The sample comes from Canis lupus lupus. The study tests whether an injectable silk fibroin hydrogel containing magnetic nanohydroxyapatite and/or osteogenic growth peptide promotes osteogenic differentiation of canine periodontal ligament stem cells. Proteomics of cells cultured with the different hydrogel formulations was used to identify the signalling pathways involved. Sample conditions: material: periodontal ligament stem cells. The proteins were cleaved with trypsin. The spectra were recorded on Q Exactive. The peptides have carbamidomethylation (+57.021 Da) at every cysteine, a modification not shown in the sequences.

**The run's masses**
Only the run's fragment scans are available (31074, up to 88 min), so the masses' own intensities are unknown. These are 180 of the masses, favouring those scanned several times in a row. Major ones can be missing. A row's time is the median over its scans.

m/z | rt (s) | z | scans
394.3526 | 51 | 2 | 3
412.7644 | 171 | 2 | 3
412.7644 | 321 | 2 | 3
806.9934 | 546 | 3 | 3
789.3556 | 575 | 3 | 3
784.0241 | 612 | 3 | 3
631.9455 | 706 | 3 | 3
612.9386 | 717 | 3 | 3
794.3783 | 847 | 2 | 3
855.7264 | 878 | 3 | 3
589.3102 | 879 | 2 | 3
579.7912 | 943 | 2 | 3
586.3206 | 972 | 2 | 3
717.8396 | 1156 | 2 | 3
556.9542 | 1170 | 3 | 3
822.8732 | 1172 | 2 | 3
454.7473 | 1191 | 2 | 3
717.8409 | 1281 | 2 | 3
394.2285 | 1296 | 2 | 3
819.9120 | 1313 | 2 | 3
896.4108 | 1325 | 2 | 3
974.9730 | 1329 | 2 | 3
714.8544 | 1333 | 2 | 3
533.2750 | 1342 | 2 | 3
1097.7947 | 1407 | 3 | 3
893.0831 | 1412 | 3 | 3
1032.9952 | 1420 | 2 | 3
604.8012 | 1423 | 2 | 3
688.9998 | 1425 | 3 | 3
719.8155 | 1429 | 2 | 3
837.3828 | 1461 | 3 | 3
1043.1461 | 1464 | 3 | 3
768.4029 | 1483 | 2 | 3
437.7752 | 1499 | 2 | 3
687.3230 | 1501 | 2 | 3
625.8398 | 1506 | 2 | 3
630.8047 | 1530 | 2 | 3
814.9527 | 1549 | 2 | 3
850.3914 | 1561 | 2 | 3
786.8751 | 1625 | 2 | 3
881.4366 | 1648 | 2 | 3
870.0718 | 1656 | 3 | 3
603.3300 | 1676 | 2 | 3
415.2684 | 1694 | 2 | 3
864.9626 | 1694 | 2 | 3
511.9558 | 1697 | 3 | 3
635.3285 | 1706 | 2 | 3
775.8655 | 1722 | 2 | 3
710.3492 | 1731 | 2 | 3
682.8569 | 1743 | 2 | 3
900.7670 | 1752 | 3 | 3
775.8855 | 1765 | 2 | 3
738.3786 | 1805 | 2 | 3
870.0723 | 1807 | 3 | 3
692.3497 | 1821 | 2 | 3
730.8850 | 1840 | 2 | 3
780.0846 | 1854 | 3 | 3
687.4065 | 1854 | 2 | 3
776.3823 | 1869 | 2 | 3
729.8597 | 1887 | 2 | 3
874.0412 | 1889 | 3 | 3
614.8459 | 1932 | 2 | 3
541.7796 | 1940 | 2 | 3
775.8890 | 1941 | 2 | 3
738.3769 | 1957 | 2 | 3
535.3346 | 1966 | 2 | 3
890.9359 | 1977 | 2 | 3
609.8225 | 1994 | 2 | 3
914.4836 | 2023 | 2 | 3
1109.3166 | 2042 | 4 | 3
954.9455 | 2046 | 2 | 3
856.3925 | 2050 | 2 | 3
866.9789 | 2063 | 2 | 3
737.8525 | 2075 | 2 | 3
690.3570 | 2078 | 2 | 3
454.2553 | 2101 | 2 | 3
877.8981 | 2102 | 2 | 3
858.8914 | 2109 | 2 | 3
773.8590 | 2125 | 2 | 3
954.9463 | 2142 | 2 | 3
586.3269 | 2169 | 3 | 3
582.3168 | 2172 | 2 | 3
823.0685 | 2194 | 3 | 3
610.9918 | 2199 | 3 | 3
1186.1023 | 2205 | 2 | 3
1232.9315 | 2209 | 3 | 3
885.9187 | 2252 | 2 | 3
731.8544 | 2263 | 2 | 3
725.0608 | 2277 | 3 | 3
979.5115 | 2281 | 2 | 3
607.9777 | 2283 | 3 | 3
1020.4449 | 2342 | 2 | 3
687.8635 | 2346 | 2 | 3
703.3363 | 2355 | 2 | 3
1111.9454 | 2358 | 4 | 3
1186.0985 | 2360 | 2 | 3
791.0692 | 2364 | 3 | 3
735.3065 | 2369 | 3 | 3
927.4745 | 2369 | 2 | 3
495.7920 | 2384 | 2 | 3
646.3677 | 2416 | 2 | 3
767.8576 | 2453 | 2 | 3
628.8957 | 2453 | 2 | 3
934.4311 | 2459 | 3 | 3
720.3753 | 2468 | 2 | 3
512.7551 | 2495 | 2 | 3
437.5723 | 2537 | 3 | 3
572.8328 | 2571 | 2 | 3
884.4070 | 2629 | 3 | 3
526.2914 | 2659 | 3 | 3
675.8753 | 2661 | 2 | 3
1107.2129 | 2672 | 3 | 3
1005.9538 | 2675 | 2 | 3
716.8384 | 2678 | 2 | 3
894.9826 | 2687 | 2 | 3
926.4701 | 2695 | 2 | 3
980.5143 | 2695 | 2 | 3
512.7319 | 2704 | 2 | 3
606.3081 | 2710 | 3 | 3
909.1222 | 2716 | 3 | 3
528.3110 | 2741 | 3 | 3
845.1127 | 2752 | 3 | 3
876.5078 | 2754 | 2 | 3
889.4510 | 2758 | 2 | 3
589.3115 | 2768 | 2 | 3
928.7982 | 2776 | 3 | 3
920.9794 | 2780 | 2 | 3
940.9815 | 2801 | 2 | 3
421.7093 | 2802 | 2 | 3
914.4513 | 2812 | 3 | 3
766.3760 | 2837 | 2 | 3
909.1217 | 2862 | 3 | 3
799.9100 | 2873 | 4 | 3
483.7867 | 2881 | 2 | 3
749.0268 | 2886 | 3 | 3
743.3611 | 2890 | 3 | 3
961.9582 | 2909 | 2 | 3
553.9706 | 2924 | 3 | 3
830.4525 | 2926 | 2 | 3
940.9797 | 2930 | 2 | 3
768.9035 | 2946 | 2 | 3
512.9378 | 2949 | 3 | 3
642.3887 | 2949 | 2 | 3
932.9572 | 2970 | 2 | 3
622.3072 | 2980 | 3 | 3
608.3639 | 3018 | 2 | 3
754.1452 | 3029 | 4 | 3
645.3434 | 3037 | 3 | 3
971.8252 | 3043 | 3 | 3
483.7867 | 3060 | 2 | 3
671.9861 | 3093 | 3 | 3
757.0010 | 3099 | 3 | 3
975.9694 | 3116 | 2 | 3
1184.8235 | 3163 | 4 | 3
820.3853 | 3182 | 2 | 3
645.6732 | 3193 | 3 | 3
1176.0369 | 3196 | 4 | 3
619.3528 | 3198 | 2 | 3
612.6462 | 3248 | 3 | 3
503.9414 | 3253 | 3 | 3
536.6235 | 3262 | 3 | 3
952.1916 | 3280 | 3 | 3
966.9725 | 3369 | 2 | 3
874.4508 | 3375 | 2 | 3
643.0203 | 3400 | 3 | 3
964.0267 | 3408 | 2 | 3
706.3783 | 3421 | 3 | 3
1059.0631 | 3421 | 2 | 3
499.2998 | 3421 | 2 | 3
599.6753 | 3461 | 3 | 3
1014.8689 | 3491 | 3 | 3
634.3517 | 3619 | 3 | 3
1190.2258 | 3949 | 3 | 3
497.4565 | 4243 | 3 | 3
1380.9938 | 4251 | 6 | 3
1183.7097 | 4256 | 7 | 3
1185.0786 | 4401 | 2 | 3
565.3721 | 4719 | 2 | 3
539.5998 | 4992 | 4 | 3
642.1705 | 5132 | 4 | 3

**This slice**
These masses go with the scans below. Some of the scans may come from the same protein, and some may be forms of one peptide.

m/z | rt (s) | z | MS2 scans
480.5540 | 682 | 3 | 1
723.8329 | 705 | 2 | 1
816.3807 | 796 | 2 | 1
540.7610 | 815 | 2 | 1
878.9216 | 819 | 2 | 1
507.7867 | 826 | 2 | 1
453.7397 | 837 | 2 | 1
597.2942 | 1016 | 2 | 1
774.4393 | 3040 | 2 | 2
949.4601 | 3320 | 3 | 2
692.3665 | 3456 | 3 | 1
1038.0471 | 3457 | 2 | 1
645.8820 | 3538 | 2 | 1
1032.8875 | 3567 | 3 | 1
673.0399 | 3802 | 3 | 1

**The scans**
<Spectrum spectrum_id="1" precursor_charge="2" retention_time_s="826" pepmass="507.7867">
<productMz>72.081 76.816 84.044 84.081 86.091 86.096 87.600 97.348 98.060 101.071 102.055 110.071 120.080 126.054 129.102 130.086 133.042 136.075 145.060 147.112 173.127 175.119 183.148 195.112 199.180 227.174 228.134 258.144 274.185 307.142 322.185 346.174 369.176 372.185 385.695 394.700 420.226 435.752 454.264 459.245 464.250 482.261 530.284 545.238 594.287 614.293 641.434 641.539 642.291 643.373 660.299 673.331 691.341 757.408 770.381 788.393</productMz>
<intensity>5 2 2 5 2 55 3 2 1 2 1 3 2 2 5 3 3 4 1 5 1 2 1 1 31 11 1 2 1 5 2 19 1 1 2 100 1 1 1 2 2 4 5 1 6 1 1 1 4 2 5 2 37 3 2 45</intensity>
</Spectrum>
Interpreted peaks:
147.11 y1 +K
307.14 y2 +C
420.23 y3 +L
594.29 y5 +SS
691.34 y6 +P
346.17 y6^2
788.39 y7 +P
394.70 y7^2
227.17 b2 +IL
129.10 y1-H2O
130.09 y1-NH3
673.33 y6-H2O
770.38 y7-H2O
385.70 y7-H2O^2
199.18 a2
195.11 int(PP)
369.18 int(PPSS)
482.26 int(PPSSL)
545.24 int(PSSLC)
642.29 int(PPSSLC)
84.08 immonium K-NH3
86.10 immonium L/I
133.04 immonium C(cam)
Suggested sequence: ILPPSSLCK
Probability correct: 99%
Next best: n/a

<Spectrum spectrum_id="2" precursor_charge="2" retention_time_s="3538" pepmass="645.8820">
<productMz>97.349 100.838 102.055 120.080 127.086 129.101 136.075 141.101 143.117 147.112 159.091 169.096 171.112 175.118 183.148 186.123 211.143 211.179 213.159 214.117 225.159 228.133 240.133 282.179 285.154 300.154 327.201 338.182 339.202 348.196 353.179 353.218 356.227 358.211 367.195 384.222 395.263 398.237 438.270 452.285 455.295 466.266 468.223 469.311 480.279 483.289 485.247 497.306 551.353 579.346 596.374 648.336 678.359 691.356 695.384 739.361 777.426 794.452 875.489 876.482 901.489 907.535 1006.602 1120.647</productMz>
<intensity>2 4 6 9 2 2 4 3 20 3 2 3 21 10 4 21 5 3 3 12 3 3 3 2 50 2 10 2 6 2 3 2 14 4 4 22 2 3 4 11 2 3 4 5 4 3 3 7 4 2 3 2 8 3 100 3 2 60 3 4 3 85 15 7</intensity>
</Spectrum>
Interpreted peaks:
175.12 y1 +R
338.18 y2 +Y
485.25 y3 +F
695.38 y5 +PI
348.20 y5^2
794.45 y6 +V
907.54 y7 +L
1006.60 y8 +V
1120.65 y9 +N
171.11 b2 +GL
285.15 b3 +N
384.22 b4 +V
497.31 b5 +L
596.37 b6 +V
468.22 y3-NH3
678.36 y5-NH3
777.43 y6-NH3
367.20 b4-NH3
480.28 b5-NH3
579.35 b6-NH3
143.12 a2
356.23 a4
469.31 a5
183.15 int(PI-CO)
186.12 int(NV-CO)
211.14 int(PI)
213.16 int(VL)
214.12 int(NV)
228.13 int(LN)
327.20 int(LNV)
358.21 int(PIF)
120.08 immonium F
136.08 immonium Y
Suggested sequence: GLNVLVPIFYR
Probability correct: 99%
Next best: n/a

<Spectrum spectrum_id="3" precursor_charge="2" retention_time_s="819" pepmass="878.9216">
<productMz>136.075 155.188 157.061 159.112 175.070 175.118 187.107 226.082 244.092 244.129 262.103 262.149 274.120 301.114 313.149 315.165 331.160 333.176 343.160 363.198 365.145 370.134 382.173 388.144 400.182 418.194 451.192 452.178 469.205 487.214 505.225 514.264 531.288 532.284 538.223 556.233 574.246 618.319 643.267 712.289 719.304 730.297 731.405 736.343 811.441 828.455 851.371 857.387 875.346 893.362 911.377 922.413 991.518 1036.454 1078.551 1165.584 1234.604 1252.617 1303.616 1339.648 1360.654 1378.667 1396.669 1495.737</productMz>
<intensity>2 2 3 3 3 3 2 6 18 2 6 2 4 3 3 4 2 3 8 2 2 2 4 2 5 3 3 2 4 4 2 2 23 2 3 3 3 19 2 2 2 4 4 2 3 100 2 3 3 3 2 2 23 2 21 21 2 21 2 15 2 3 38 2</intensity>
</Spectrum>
Interpreted peaks:
175.12 y1 +R
262.15 y2 +S
363.20 y3 +T
531.29 y5 +PA
618.32 y6 +S
731.41 y7 +I
828.46 y8 +P
991.52 y9 +Y
1078.55 y10 +S
1165.58 y11 +S
1252.62 y12 +S
1339.65 y13 +S
1396.67 y14 +G
1495.74 y15 +V
175.07 b2 +SS
262.10 b3 +S
418.19 b5 +VG
505.23 b6 +S
514.26 y5-NH3
1234.60 y12-H2O
1378.67 y14-H2O
157.06 b2-H2O
244.09 b3-H2O
343.16 b4-H2O
400.18 b5-H2O
487.21 b6-H2O
574.25 b7-H2O
911.38 b10-H2O
159.11 int(SV-CO)
187.11 int(SV)
244.13 int(SVG)
331.16 int(SSVG)
136.08 immonium Y
Suggested sequence: SSSVGSSSSYPISPATSR
Probability correct: 99%
Next best: n/a

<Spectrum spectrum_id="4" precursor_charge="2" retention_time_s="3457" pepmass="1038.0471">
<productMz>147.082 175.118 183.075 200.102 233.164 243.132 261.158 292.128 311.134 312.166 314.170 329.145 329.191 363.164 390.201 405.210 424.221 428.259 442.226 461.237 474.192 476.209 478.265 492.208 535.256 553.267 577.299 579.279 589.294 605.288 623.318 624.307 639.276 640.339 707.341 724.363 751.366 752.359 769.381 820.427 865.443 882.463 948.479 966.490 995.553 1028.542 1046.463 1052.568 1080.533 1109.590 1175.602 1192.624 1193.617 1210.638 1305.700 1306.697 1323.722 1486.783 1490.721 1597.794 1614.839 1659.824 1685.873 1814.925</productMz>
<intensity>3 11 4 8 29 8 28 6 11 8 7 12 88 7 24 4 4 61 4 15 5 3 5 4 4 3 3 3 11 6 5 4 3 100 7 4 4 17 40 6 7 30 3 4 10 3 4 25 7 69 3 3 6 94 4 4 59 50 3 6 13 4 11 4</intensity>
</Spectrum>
Interpreted peaks:
175.12 y1 +R
329.19 y3 +PG
428.26 y4 +V
640.34 y6 +PD
769.38 y7 +E
882.46 y8 +I
995.55 y9 +L
1052.57 y10 +G
1109.59 y11 +G
1210.64 y12 +T
1323.72 y13 +L
1486.78 y14 +Y
1614.84 y15 +Q
1685.87 y16 +A
1814.93 y17 +E
261.16 b2 +FL
390.20 b3 +E
461.24 b4 +A
589.29 b5 +Q
752.36 b6 +Y
865.44 b7 +L
966.49 b8 +T
1080.53 b10 +GG
1193.62 b11 +L
1306.70 b12 +I
312.17 y3-NH3
623.32 y6-NH3
751.37 y7-H2O
1192.62 y12-H2O
1305.70 y13-H2O
948.48 b8-H2O
1175.60 b11-H2O
233.16 a2
724.36 a6
200.10 int(AQ)
243.13 int(LE)
292.13 int(QY)
311.13 int(EAQ-H2O)
314.17 int(LEA)
329.15 int(EAQ)
363.16 int(AQY)
405.21 int(QYL)
442.23 int(LEAQ)
492.21 int(EAQY)
Suggested sequence: FLEAQYLTGGLIEPDVPGR
Probability correct: 99%
Next best: n/a

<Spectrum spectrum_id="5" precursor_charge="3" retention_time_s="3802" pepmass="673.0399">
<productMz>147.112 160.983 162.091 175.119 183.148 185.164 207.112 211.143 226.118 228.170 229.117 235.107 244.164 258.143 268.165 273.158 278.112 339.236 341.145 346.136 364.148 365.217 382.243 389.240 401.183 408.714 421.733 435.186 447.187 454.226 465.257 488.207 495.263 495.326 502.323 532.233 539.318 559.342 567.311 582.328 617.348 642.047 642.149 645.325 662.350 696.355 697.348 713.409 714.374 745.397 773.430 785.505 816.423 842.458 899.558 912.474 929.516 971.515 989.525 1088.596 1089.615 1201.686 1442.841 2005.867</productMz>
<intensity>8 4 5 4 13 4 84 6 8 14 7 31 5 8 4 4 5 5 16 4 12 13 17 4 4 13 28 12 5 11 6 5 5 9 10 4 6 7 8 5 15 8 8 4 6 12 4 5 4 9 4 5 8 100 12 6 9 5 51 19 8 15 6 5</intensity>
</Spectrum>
Interpreted peaks: no assignments
Suggested sequence: no confident match

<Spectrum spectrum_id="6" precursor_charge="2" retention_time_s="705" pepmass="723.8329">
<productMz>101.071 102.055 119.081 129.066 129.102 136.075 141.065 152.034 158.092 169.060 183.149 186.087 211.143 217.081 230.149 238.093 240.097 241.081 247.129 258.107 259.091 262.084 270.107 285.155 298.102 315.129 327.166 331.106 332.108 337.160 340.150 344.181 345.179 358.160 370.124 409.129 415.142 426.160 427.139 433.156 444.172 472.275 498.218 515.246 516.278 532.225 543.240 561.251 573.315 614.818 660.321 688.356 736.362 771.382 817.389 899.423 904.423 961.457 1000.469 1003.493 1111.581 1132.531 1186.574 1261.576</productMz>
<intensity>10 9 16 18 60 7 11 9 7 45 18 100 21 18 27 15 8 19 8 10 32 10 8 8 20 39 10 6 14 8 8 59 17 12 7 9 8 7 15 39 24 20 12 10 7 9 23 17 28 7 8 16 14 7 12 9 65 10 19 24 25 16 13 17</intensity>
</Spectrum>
Interpreted peaks:
247.13 y2 +LD
344.18 y3 +P
472.28 y4 +K
688.36 y6 +DT
817.39 y7 +E
904.42 y8 +S
1003.49 y9 +V
1132.53 y10 +E
1261.58 y11 +E
186.09 b2 +GQ
315.13 b3 +E
444.17 b4 +E
543.24 b5 +V
169.06 b2-NH3
298.10 b3-NH3
426.16 b4-H2O
158.09 a2
515.25 a5
183.15 int(PL-CO)
211.14 int(PL)
217.08 int(SE)
230.15 int(TK)
240.10 int(QE-H2O)
241.08 int(EE-H2O)
258.11 int(QE)
259.09 int(EE)
332.11 int(SED)
340.15 int(EEV-H2O)
358.16 int(EEV)
433.16 int(SEDT)
101.07 immonium Q
102.06 immonium E
Suggested sequence: GQEEVSEDTKPLD
Probability correct: 99%
Next best: n/a

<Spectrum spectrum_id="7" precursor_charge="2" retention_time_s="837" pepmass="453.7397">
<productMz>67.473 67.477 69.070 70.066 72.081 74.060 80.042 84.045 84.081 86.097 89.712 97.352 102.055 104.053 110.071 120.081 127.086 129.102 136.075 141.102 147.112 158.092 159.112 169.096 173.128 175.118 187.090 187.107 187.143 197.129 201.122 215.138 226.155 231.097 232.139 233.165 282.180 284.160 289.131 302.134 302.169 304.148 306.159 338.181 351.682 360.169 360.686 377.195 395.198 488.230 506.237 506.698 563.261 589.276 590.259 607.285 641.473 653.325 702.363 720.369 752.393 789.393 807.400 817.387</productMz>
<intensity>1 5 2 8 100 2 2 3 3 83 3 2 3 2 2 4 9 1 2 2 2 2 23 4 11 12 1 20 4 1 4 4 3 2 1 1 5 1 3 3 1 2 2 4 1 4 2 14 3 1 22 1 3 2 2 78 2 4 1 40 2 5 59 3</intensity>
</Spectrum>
Interpreted peaks:
175.12 y1 +R
306.16 y2 +M
377.20 y3 +A
506.24 y4 +E
607.29 y5 +T
304.15 y5^2
720.37 y6 +I
360.69 y6^2
807.40 y7 +S
187.11 b2 +VS
158.09 y1-NH3
289.13 y2-NH3
360.17 y3-NH3
488.23 y4-H2O
589.28 y5-H2O
590.26 y5-NH3
702.36 y6-H2O
351.68 y6-H2O^2
789.39 y7-H2O
395.20 y7-H2O^2
169.10 b2-H2O
282.18 b3-H2O
159.11 a2
173.13 int(SI-CO)
187.14 int(IT-CO)
197.13 int(IT-H2O)
201.12 int(SI)
215.14 int(IT)
231.10 int(TE)
284.16 int(SIT-H2O)
302.13 int(TEA)
302.17 int(SIT)
72.08 immonium V
74.06 immonium T
84.05 immonium E-H2O
86.10 immonium L/I
102.06 immonium E
104.05 immonium M
Suggested sequence: VSITEAMR
Probability correct: 99%
Next best: n/a

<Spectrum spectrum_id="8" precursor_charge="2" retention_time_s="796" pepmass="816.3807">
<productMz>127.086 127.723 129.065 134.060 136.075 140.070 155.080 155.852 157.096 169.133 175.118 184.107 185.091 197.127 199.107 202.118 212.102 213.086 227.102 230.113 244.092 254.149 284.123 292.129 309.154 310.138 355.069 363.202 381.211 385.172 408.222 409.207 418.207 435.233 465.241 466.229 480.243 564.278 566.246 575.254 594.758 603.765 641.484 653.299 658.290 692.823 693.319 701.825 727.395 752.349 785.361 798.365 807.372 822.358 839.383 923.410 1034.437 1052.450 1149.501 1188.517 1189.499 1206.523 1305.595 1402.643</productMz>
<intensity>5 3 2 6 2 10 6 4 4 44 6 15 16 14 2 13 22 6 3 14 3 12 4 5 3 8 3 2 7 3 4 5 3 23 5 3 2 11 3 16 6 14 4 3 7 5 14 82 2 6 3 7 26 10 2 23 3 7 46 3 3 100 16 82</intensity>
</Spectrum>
Interpreted peaks:
175.12 y1 +R
435.23 y3 +PY
564.28 y4 +E
693.32 y5 +E
822.36 y6 +E
923.41 y7 +T
1052.45 y8 +E
1149.50 y9 +P
575.25 y9^2
1206.52 y10 +G
603.77 y10^2
1305.60 y11 +V
653.30 y11^2
1402.64 y12 +P
701.83 y12^2
752.35 y13^2 +T
230.11 b2 +QT
418.21 y3-NH3
1034.44 y8-H2O
566.25 y9-H2O^2
1188.52 y10-H2O
1189.50 y10-NH3
594.76 y10-H2O^2
692.82 y12-H2O^2
212.10 b2-H2O
213.09 b2-NH3
309.15 b3-H2O
310.14 b3-NH3
408.22 b4-H2O
409.21 b4-NH3
465.24 b5-H2O
466.23 b5-NH3
202.12 a2
807.37 prec-H2O^2
127.09 int(GP-CO)
155.08 int(GP)
157.10 int(VG)
169.13 int(PV-CO)
197.13 int(PV)
199.11 int(TP)
227.10 int(PE)
254.15 int(PVG)
284.12 int(GPE)
385.17 int(GPET)
480.24 int(PVGPE)
136.08 immonium Y
Suggested sequence: QTPVGPETEEEPYR
Probability correct: 99%
Next best: n/a

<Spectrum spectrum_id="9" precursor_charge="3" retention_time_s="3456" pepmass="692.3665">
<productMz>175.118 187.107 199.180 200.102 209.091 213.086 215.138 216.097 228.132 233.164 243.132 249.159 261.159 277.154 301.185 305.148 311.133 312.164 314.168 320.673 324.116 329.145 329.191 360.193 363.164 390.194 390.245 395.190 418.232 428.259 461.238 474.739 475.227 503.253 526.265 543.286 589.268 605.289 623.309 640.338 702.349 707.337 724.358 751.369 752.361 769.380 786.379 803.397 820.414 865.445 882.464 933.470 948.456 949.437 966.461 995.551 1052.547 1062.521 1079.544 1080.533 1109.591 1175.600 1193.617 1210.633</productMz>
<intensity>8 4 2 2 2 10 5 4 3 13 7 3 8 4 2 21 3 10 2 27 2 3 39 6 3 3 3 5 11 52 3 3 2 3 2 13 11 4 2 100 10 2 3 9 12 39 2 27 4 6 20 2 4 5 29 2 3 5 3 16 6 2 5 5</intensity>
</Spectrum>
The same neutral mass as scan 4, at another charge and at about the same time. Shared peaks include that scan's y3, y4, y6, y7, y8, y9, y11 and y12.
Interpreted peaks:
175.12 y1 +R
329.19 y3 +PG
428.26 y4 +V
543.29 y5 +D
640.34 y6 +P
320.67 y6^2
769.38 y7 +E
882.46 y8 +I
995.55 y9 +L
1109.59 y11 +GG
1210.63 y12 +T
261.16 b2 +FL
461.24 b4 +EA
752.36 b6 +QY
865.45 b7 +L
1080.53 b10 +TGG
1193.62 b11 +L
312.16 y3-NH3
526.27 y5-NH3
623.31 y6-NH3
751.37 y7-H2O
1062.52 b10-H2O
1175.60 b11-H2O
233.16 a2
724.36 a6
200.10 int(AQ)
213.09 int(PD)
215.14 int(LT)
216.10 int(TGG)
228.13 int(GGL)
243.13 int(LE)
249.16 int(YL-CO)
277.15 int(YL)
311.13 int(EAQ-H2O)
314.17 int(LEA)
329.15 int(EAQ)
363.16 int(AQY)
Suggested sequence: FLEAQYLTGGLIEPDVPGR
Probability correct: 99%
Next best: n/a

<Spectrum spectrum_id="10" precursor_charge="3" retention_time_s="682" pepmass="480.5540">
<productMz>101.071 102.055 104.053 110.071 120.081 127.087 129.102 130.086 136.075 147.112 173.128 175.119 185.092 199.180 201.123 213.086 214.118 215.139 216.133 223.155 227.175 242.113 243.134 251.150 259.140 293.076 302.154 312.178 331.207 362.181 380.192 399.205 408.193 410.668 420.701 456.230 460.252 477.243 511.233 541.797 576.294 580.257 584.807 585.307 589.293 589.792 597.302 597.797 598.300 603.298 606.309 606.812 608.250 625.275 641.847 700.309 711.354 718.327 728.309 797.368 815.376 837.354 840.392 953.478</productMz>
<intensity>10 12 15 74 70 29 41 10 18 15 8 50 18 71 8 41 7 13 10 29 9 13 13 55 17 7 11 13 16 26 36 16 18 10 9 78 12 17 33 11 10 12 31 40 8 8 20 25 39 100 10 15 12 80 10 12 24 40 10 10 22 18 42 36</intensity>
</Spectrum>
Interpreted peaks:
175.12 y1 +R
312.18 y2 +H
399.21 y3 +S
456.23 y4 +G
603.30 y5 +F
302.15 y5^2
718.33 y6 +D
815.38 y7 +P
408.19 y7^2
251.15 b2 +HL
380.19 b3 +E
511.23 b4 +M
625.28 b5 +N
837.35 b7 +PD
700.31 y6-H2O
797.37 y7-H2O
362.18 b3-H2O
608.25 b5-NH3
410.67 b7-NH3^2
223.16 a2
185.09 int(PD-CO)
213.09 int(PD)
215.14 int(LE-CO)
243.13 int(LE)
102.06 immonium E
104.05 immonium M
110.07 immonium H
120.08 immonium F
Suggested sequence: HLEMNPDFGSHR
Probability correct: 99%
Next best: n/a

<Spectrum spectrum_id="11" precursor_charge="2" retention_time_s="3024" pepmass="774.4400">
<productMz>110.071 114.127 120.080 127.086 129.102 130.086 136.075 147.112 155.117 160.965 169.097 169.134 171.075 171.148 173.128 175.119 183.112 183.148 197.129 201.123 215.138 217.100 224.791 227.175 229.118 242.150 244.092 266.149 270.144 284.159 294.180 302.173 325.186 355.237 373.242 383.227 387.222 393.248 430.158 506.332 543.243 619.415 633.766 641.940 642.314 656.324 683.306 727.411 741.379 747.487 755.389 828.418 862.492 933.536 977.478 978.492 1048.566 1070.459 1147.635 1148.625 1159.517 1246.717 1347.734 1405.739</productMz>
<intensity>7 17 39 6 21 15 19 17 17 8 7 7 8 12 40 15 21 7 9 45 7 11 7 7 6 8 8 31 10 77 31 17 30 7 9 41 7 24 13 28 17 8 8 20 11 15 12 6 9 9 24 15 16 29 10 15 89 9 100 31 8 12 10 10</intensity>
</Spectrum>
Interpreted peaks:
147.11 y1 +K
294.18 y2 +F
393.25 y3 +V
506.33 y4 +L
619.42 y5 +I
862.49 y7 +DQ
933.54 y8 +A
1048.57 y9 +D
1147.64 y10 +V
1246.72 y11 +V
1347.73 y12 +T
201.12 b2 +LS
302.17 b3 +T
129.10 y1-H2O
130.09 y1-NH3
183.11 b2-H2O
284.16 b3-H2O
383.23 b4-H2O
173.13 a2
227.18 int(IL)
242.15 int(QI)
244.09 int(DQ)
387.22 int(STVV)
430.16 int(DADQ)
120.08 immonium F
Suggested sequence: LSTVVDADQILVFK
Probability correct: 99%
Next best: n/a

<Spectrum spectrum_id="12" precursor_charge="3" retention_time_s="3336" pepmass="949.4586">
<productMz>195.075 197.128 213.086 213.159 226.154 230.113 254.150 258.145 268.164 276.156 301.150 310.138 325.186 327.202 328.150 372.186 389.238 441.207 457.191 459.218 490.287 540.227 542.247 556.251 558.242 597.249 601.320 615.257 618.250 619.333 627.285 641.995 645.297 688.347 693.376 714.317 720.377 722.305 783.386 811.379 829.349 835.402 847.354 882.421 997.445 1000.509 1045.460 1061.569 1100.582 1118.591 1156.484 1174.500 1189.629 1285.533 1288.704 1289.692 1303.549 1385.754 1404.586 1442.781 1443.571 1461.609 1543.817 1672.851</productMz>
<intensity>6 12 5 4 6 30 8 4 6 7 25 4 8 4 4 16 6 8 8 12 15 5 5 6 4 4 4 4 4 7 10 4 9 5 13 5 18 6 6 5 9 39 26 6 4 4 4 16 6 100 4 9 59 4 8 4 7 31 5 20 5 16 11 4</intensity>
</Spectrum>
Interpreted peaks:
276.16 y2 +EK
389.24 y3 +L
490.29 y4 +T
619.33 y5 +E
720.38 y6 +T
835.40 y7 +D
1061.57 y9 +IL
1118.59 y10 +G
1189.63 y11 +A
1288.70 y12 +V
1385.75 y13 +P
693.38 y13^2
1442.78 y14 +G
1543.82 y15 +T
1672.85 y16 +E
1000.51 y19^2 +PTE
230.11 b2 +TQ
301.15 b3 +A
372.19 b4 +A
459.22 b5 +S
645.30 b6 +W
847.35 b8 +SD
1045.46 b10 +PT
1174.50 b11 +E
1303.55 b12 +E
1404.59 b13 +T
1461.61 b14 +G
258.15 y2-H2O
601.32 y5-H2O
1100.58 y10-H2O
213.09 b2-NH3
441.21 b5-H2O
627.29 b6-H2O
714.32 b7-H2O
829.35 b8-H2O
1156.48 b11-H2O
1285.53 b12-H2O
197.13 int(PV)
254.15 int(GPV)
268.16 int(PVA)
310.14 int(PTE-H2O)
325.19 int(GPVA)
328.15 int(PTE)
457.19 int(PTEE)
558.24 int(PTEET)
615.26 int(PTEETG)
Suggested sequence: TQAASWSDPTEETGPVAGILDTETLEK
Probability correct: 99%
Next best: n/a

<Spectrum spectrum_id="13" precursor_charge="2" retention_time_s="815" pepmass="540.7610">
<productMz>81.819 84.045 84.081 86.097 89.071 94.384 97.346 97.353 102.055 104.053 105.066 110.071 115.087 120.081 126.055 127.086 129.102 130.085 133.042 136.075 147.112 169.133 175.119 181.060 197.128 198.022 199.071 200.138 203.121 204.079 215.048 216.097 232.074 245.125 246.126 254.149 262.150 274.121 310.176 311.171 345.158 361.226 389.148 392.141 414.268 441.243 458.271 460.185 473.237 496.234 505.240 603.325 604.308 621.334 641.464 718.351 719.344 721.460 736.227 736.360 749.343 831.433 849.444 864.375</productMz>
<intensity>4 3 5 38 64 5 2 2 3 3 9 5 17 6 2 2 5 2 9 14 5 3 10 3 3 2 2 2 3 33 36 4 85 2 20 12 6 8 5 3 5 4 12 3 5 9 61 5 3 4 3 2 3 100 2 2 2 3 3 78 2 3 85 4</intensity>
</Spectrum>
Interpreted peaks:
175.12 y1 +R
262.15 y2 +S
458.27 y4 +PV
621.33 y5 +Y
311.17 y5^2
736.36 y6 +D
849.44 y7 +L
505.24 y8^2 +C
232.07 b2 +AC
345.16 b3 +L
460.19 b4 +D
245.13 y2-NH3
441.24 y4-NH3
603.33 y5-H2O
604.31 y5-NH3
718.35 y6-H2O
831.43 y7-H2O
496.23 y8-H2O^2
204.08 a2
169.13 int(PV-CO)
197.13 int(PV)
246.13 int(CL-CO)
274.12 int(CL)
389.15 int(CLD)
86.10 immonium L/I
133.04 immonium C(cam)
136.08 immonium Y
Suggested sequence: ACLDYPVSR
Probability correct: 99%
Next best: n/a

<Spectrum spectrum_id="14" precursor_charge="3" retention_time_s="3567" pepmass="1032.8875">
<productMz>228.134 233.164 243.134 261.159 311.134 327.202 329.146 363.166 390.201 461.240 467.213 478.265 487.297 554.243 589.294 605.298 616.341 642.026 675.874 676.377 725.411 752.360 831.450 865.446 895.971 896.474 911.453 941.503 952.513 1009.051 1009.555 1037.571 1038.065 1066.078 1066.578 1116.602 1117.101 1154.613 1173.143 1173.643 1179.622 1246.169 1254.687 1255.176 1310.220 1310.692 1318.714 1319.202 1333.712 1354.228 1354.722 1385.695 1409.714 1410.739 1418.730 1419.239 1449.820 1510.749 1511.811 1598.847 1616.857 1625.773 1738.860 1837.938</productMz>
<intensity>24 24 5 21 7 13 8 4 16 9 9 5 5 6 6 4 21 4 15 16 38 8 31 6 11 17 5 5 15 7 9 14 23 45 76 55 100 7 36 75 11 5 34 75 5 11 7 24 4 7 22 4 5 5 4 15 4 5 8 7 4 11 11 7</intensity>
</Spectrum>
Compared with scan 4, the neutral mass is about 1021.56 Da heavier. Recurring here: scan 4's b2, b3, b4, b5, b6 and b7. Moved by the same mass: scan 4's y4 to 1449.82 (y13 here).
Interpreted peaks:
487.30 y4
616.34 y5 +E
941.50 y8 +PLD
675.87 y12^2
1449.82 y13 +V
725.41 y13^2
831.45 y15^2 +PD
895.97 y16^2 +E
952.51 y17^2 +I
1009.05 y18^2 +L
1037.57 y19^2 +G
1066.08 y20^2 +G
1116.60 y21^2 +T
1173.14 y22^2 +L
1318.71 y24^2 +QY
1354.23 y25^2 +A
1418.73 y26^2 +E
261.16 b2 +FL
390.20 b3 +E
461.24 b4 +A
589.29 b5 +Q
752.36 b6 +Y
865.45 b7 +L
1333.71 y12-NH3
1246.17 y23-NH3^2
233.16 a2
228.13 int(GGL)
243.13 int(LE)
311.13 int(EAQ-H2O)
329.15 int(EAQ)
363.17 int(AQY)
676.38 y12^2 isotope
896.47 y16^2 isotope
1009.56 y18^2 isotope
1038.07 y19^2 isotope
1066.58 y20^2 isotope
1117.10 y21^2 isotope
1173.64 y22^2 isotope
Suggested sequence: FLEAQYLTGGLIEPDVPGRVPLDEALQR
Probability correct: 99%
Next best: n/a

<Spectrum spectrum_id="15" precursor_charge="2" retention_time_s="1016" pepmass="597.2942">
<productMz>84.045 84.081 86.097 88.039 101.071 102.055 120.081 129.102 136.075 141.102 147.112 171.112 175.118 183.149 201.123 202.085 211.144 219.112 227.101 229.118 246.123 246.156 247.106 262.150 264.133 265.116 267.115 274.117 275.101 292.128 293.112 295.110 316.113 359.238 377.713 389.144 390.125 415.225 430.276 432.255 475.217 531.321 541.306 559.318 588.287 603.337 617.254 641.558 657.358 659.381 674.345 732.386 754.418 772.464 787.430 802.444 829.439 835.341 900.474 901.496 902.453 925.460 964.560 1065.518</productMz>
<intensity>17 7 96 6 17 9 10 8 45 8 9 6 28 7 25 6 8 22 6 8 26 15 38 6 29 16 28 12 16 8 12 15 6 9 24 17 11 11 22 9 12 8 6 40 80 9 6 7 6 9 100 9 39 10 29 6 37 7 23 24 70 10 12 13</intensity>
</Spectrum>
Interpreted peaks:
175.12 y1 +R
246.16 y2 +A
359.24 y3 +I
430.28 y4 +A
559.32 y5 +E
674.35 y6 +D
787.43 y7 +I
902.45 y8 +D
1065.52 y9 +Y
292.13 b2 +QY
835.34 b7
541.31 y5-H2O
274.12 b2-H2O
275.10 b2-NH3
389.14 b3-H2O
390.13 b3-NH3
617.25 b5-H2O
101.07 a1
264.13 a2
588.29 prec-H2O^2
201.12 int(DI-CO)
229.12 int(DI)
316.11 int(DEA)
84.05 immonium E-H2O
86.10 immonium L/I
88.04 immonium D
102.06 immonium E
136.08 immonium Y
Suggested sequence: QYDIDEAIAR
Probability correct: 99%
Next best: n/a

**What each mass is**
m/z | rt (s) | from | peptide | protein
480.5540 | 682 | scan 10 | HLEMNPDFGSHR | DHX9
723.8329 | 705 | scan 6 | GQEEVSEDTKPLD | ABCB6
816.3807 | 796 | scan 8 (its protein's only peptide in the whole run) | QTPVGPETEEEPYR | MTX1 (rests on one peptide)
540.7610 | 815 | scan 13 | ACLDYPVSR | PTTG1IP
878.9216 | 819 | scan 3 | SSSVGSSSSYPISPATSR | PLEC
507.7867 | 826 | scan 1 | ILPPSSLCK | PTTG1IP
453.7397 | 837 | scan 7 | VSITEAMR | PLEC
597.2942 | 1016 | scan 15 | QYDIDEAIAR | PLEC
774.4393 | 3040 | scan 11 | LSTVVDADQILVFK | ABCB6
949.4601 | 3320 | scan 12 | TQAASWSDPTEETGPVAGILDTETLEK | PLEC
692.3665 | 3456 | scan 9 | FLEAQYLTGGLIEPDVPGR | PLEC
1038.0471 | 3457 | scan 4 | FLEAQYLTGGLIEPDVPGR | PLEC
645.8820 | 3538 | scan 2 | GLNVLVPIFYR | ABCB6
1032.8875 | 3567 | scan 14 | FLEAQYLTGGLIEPDVPGRVPLDEALQR | PLEC
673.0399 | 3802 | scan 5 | unknown | -

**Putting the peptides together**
- Scans 1 and 13: 2 peptides of PTTG1 interacting protein (PTTG1IP, A0A8C0SXQ9). These scans cover residues 445-462 of its 482 residues.
- Scans 2, 6 and 11: 3 peptides of ATP-binding cassette sub-family B member 6 (ABCB6, A0A8C0TSD5). These scans cover residues 409-419, 917-930 and 960-972 of its 972 residues.
- Scans 3, 4, 7, 9, 12, 14 and 15: 6 peptides of Plectin (PLEC, A0A8I3MZG2). These scans cover residues 4319-4328, 4364-4416 and 4504-4531 of its 4664 residues.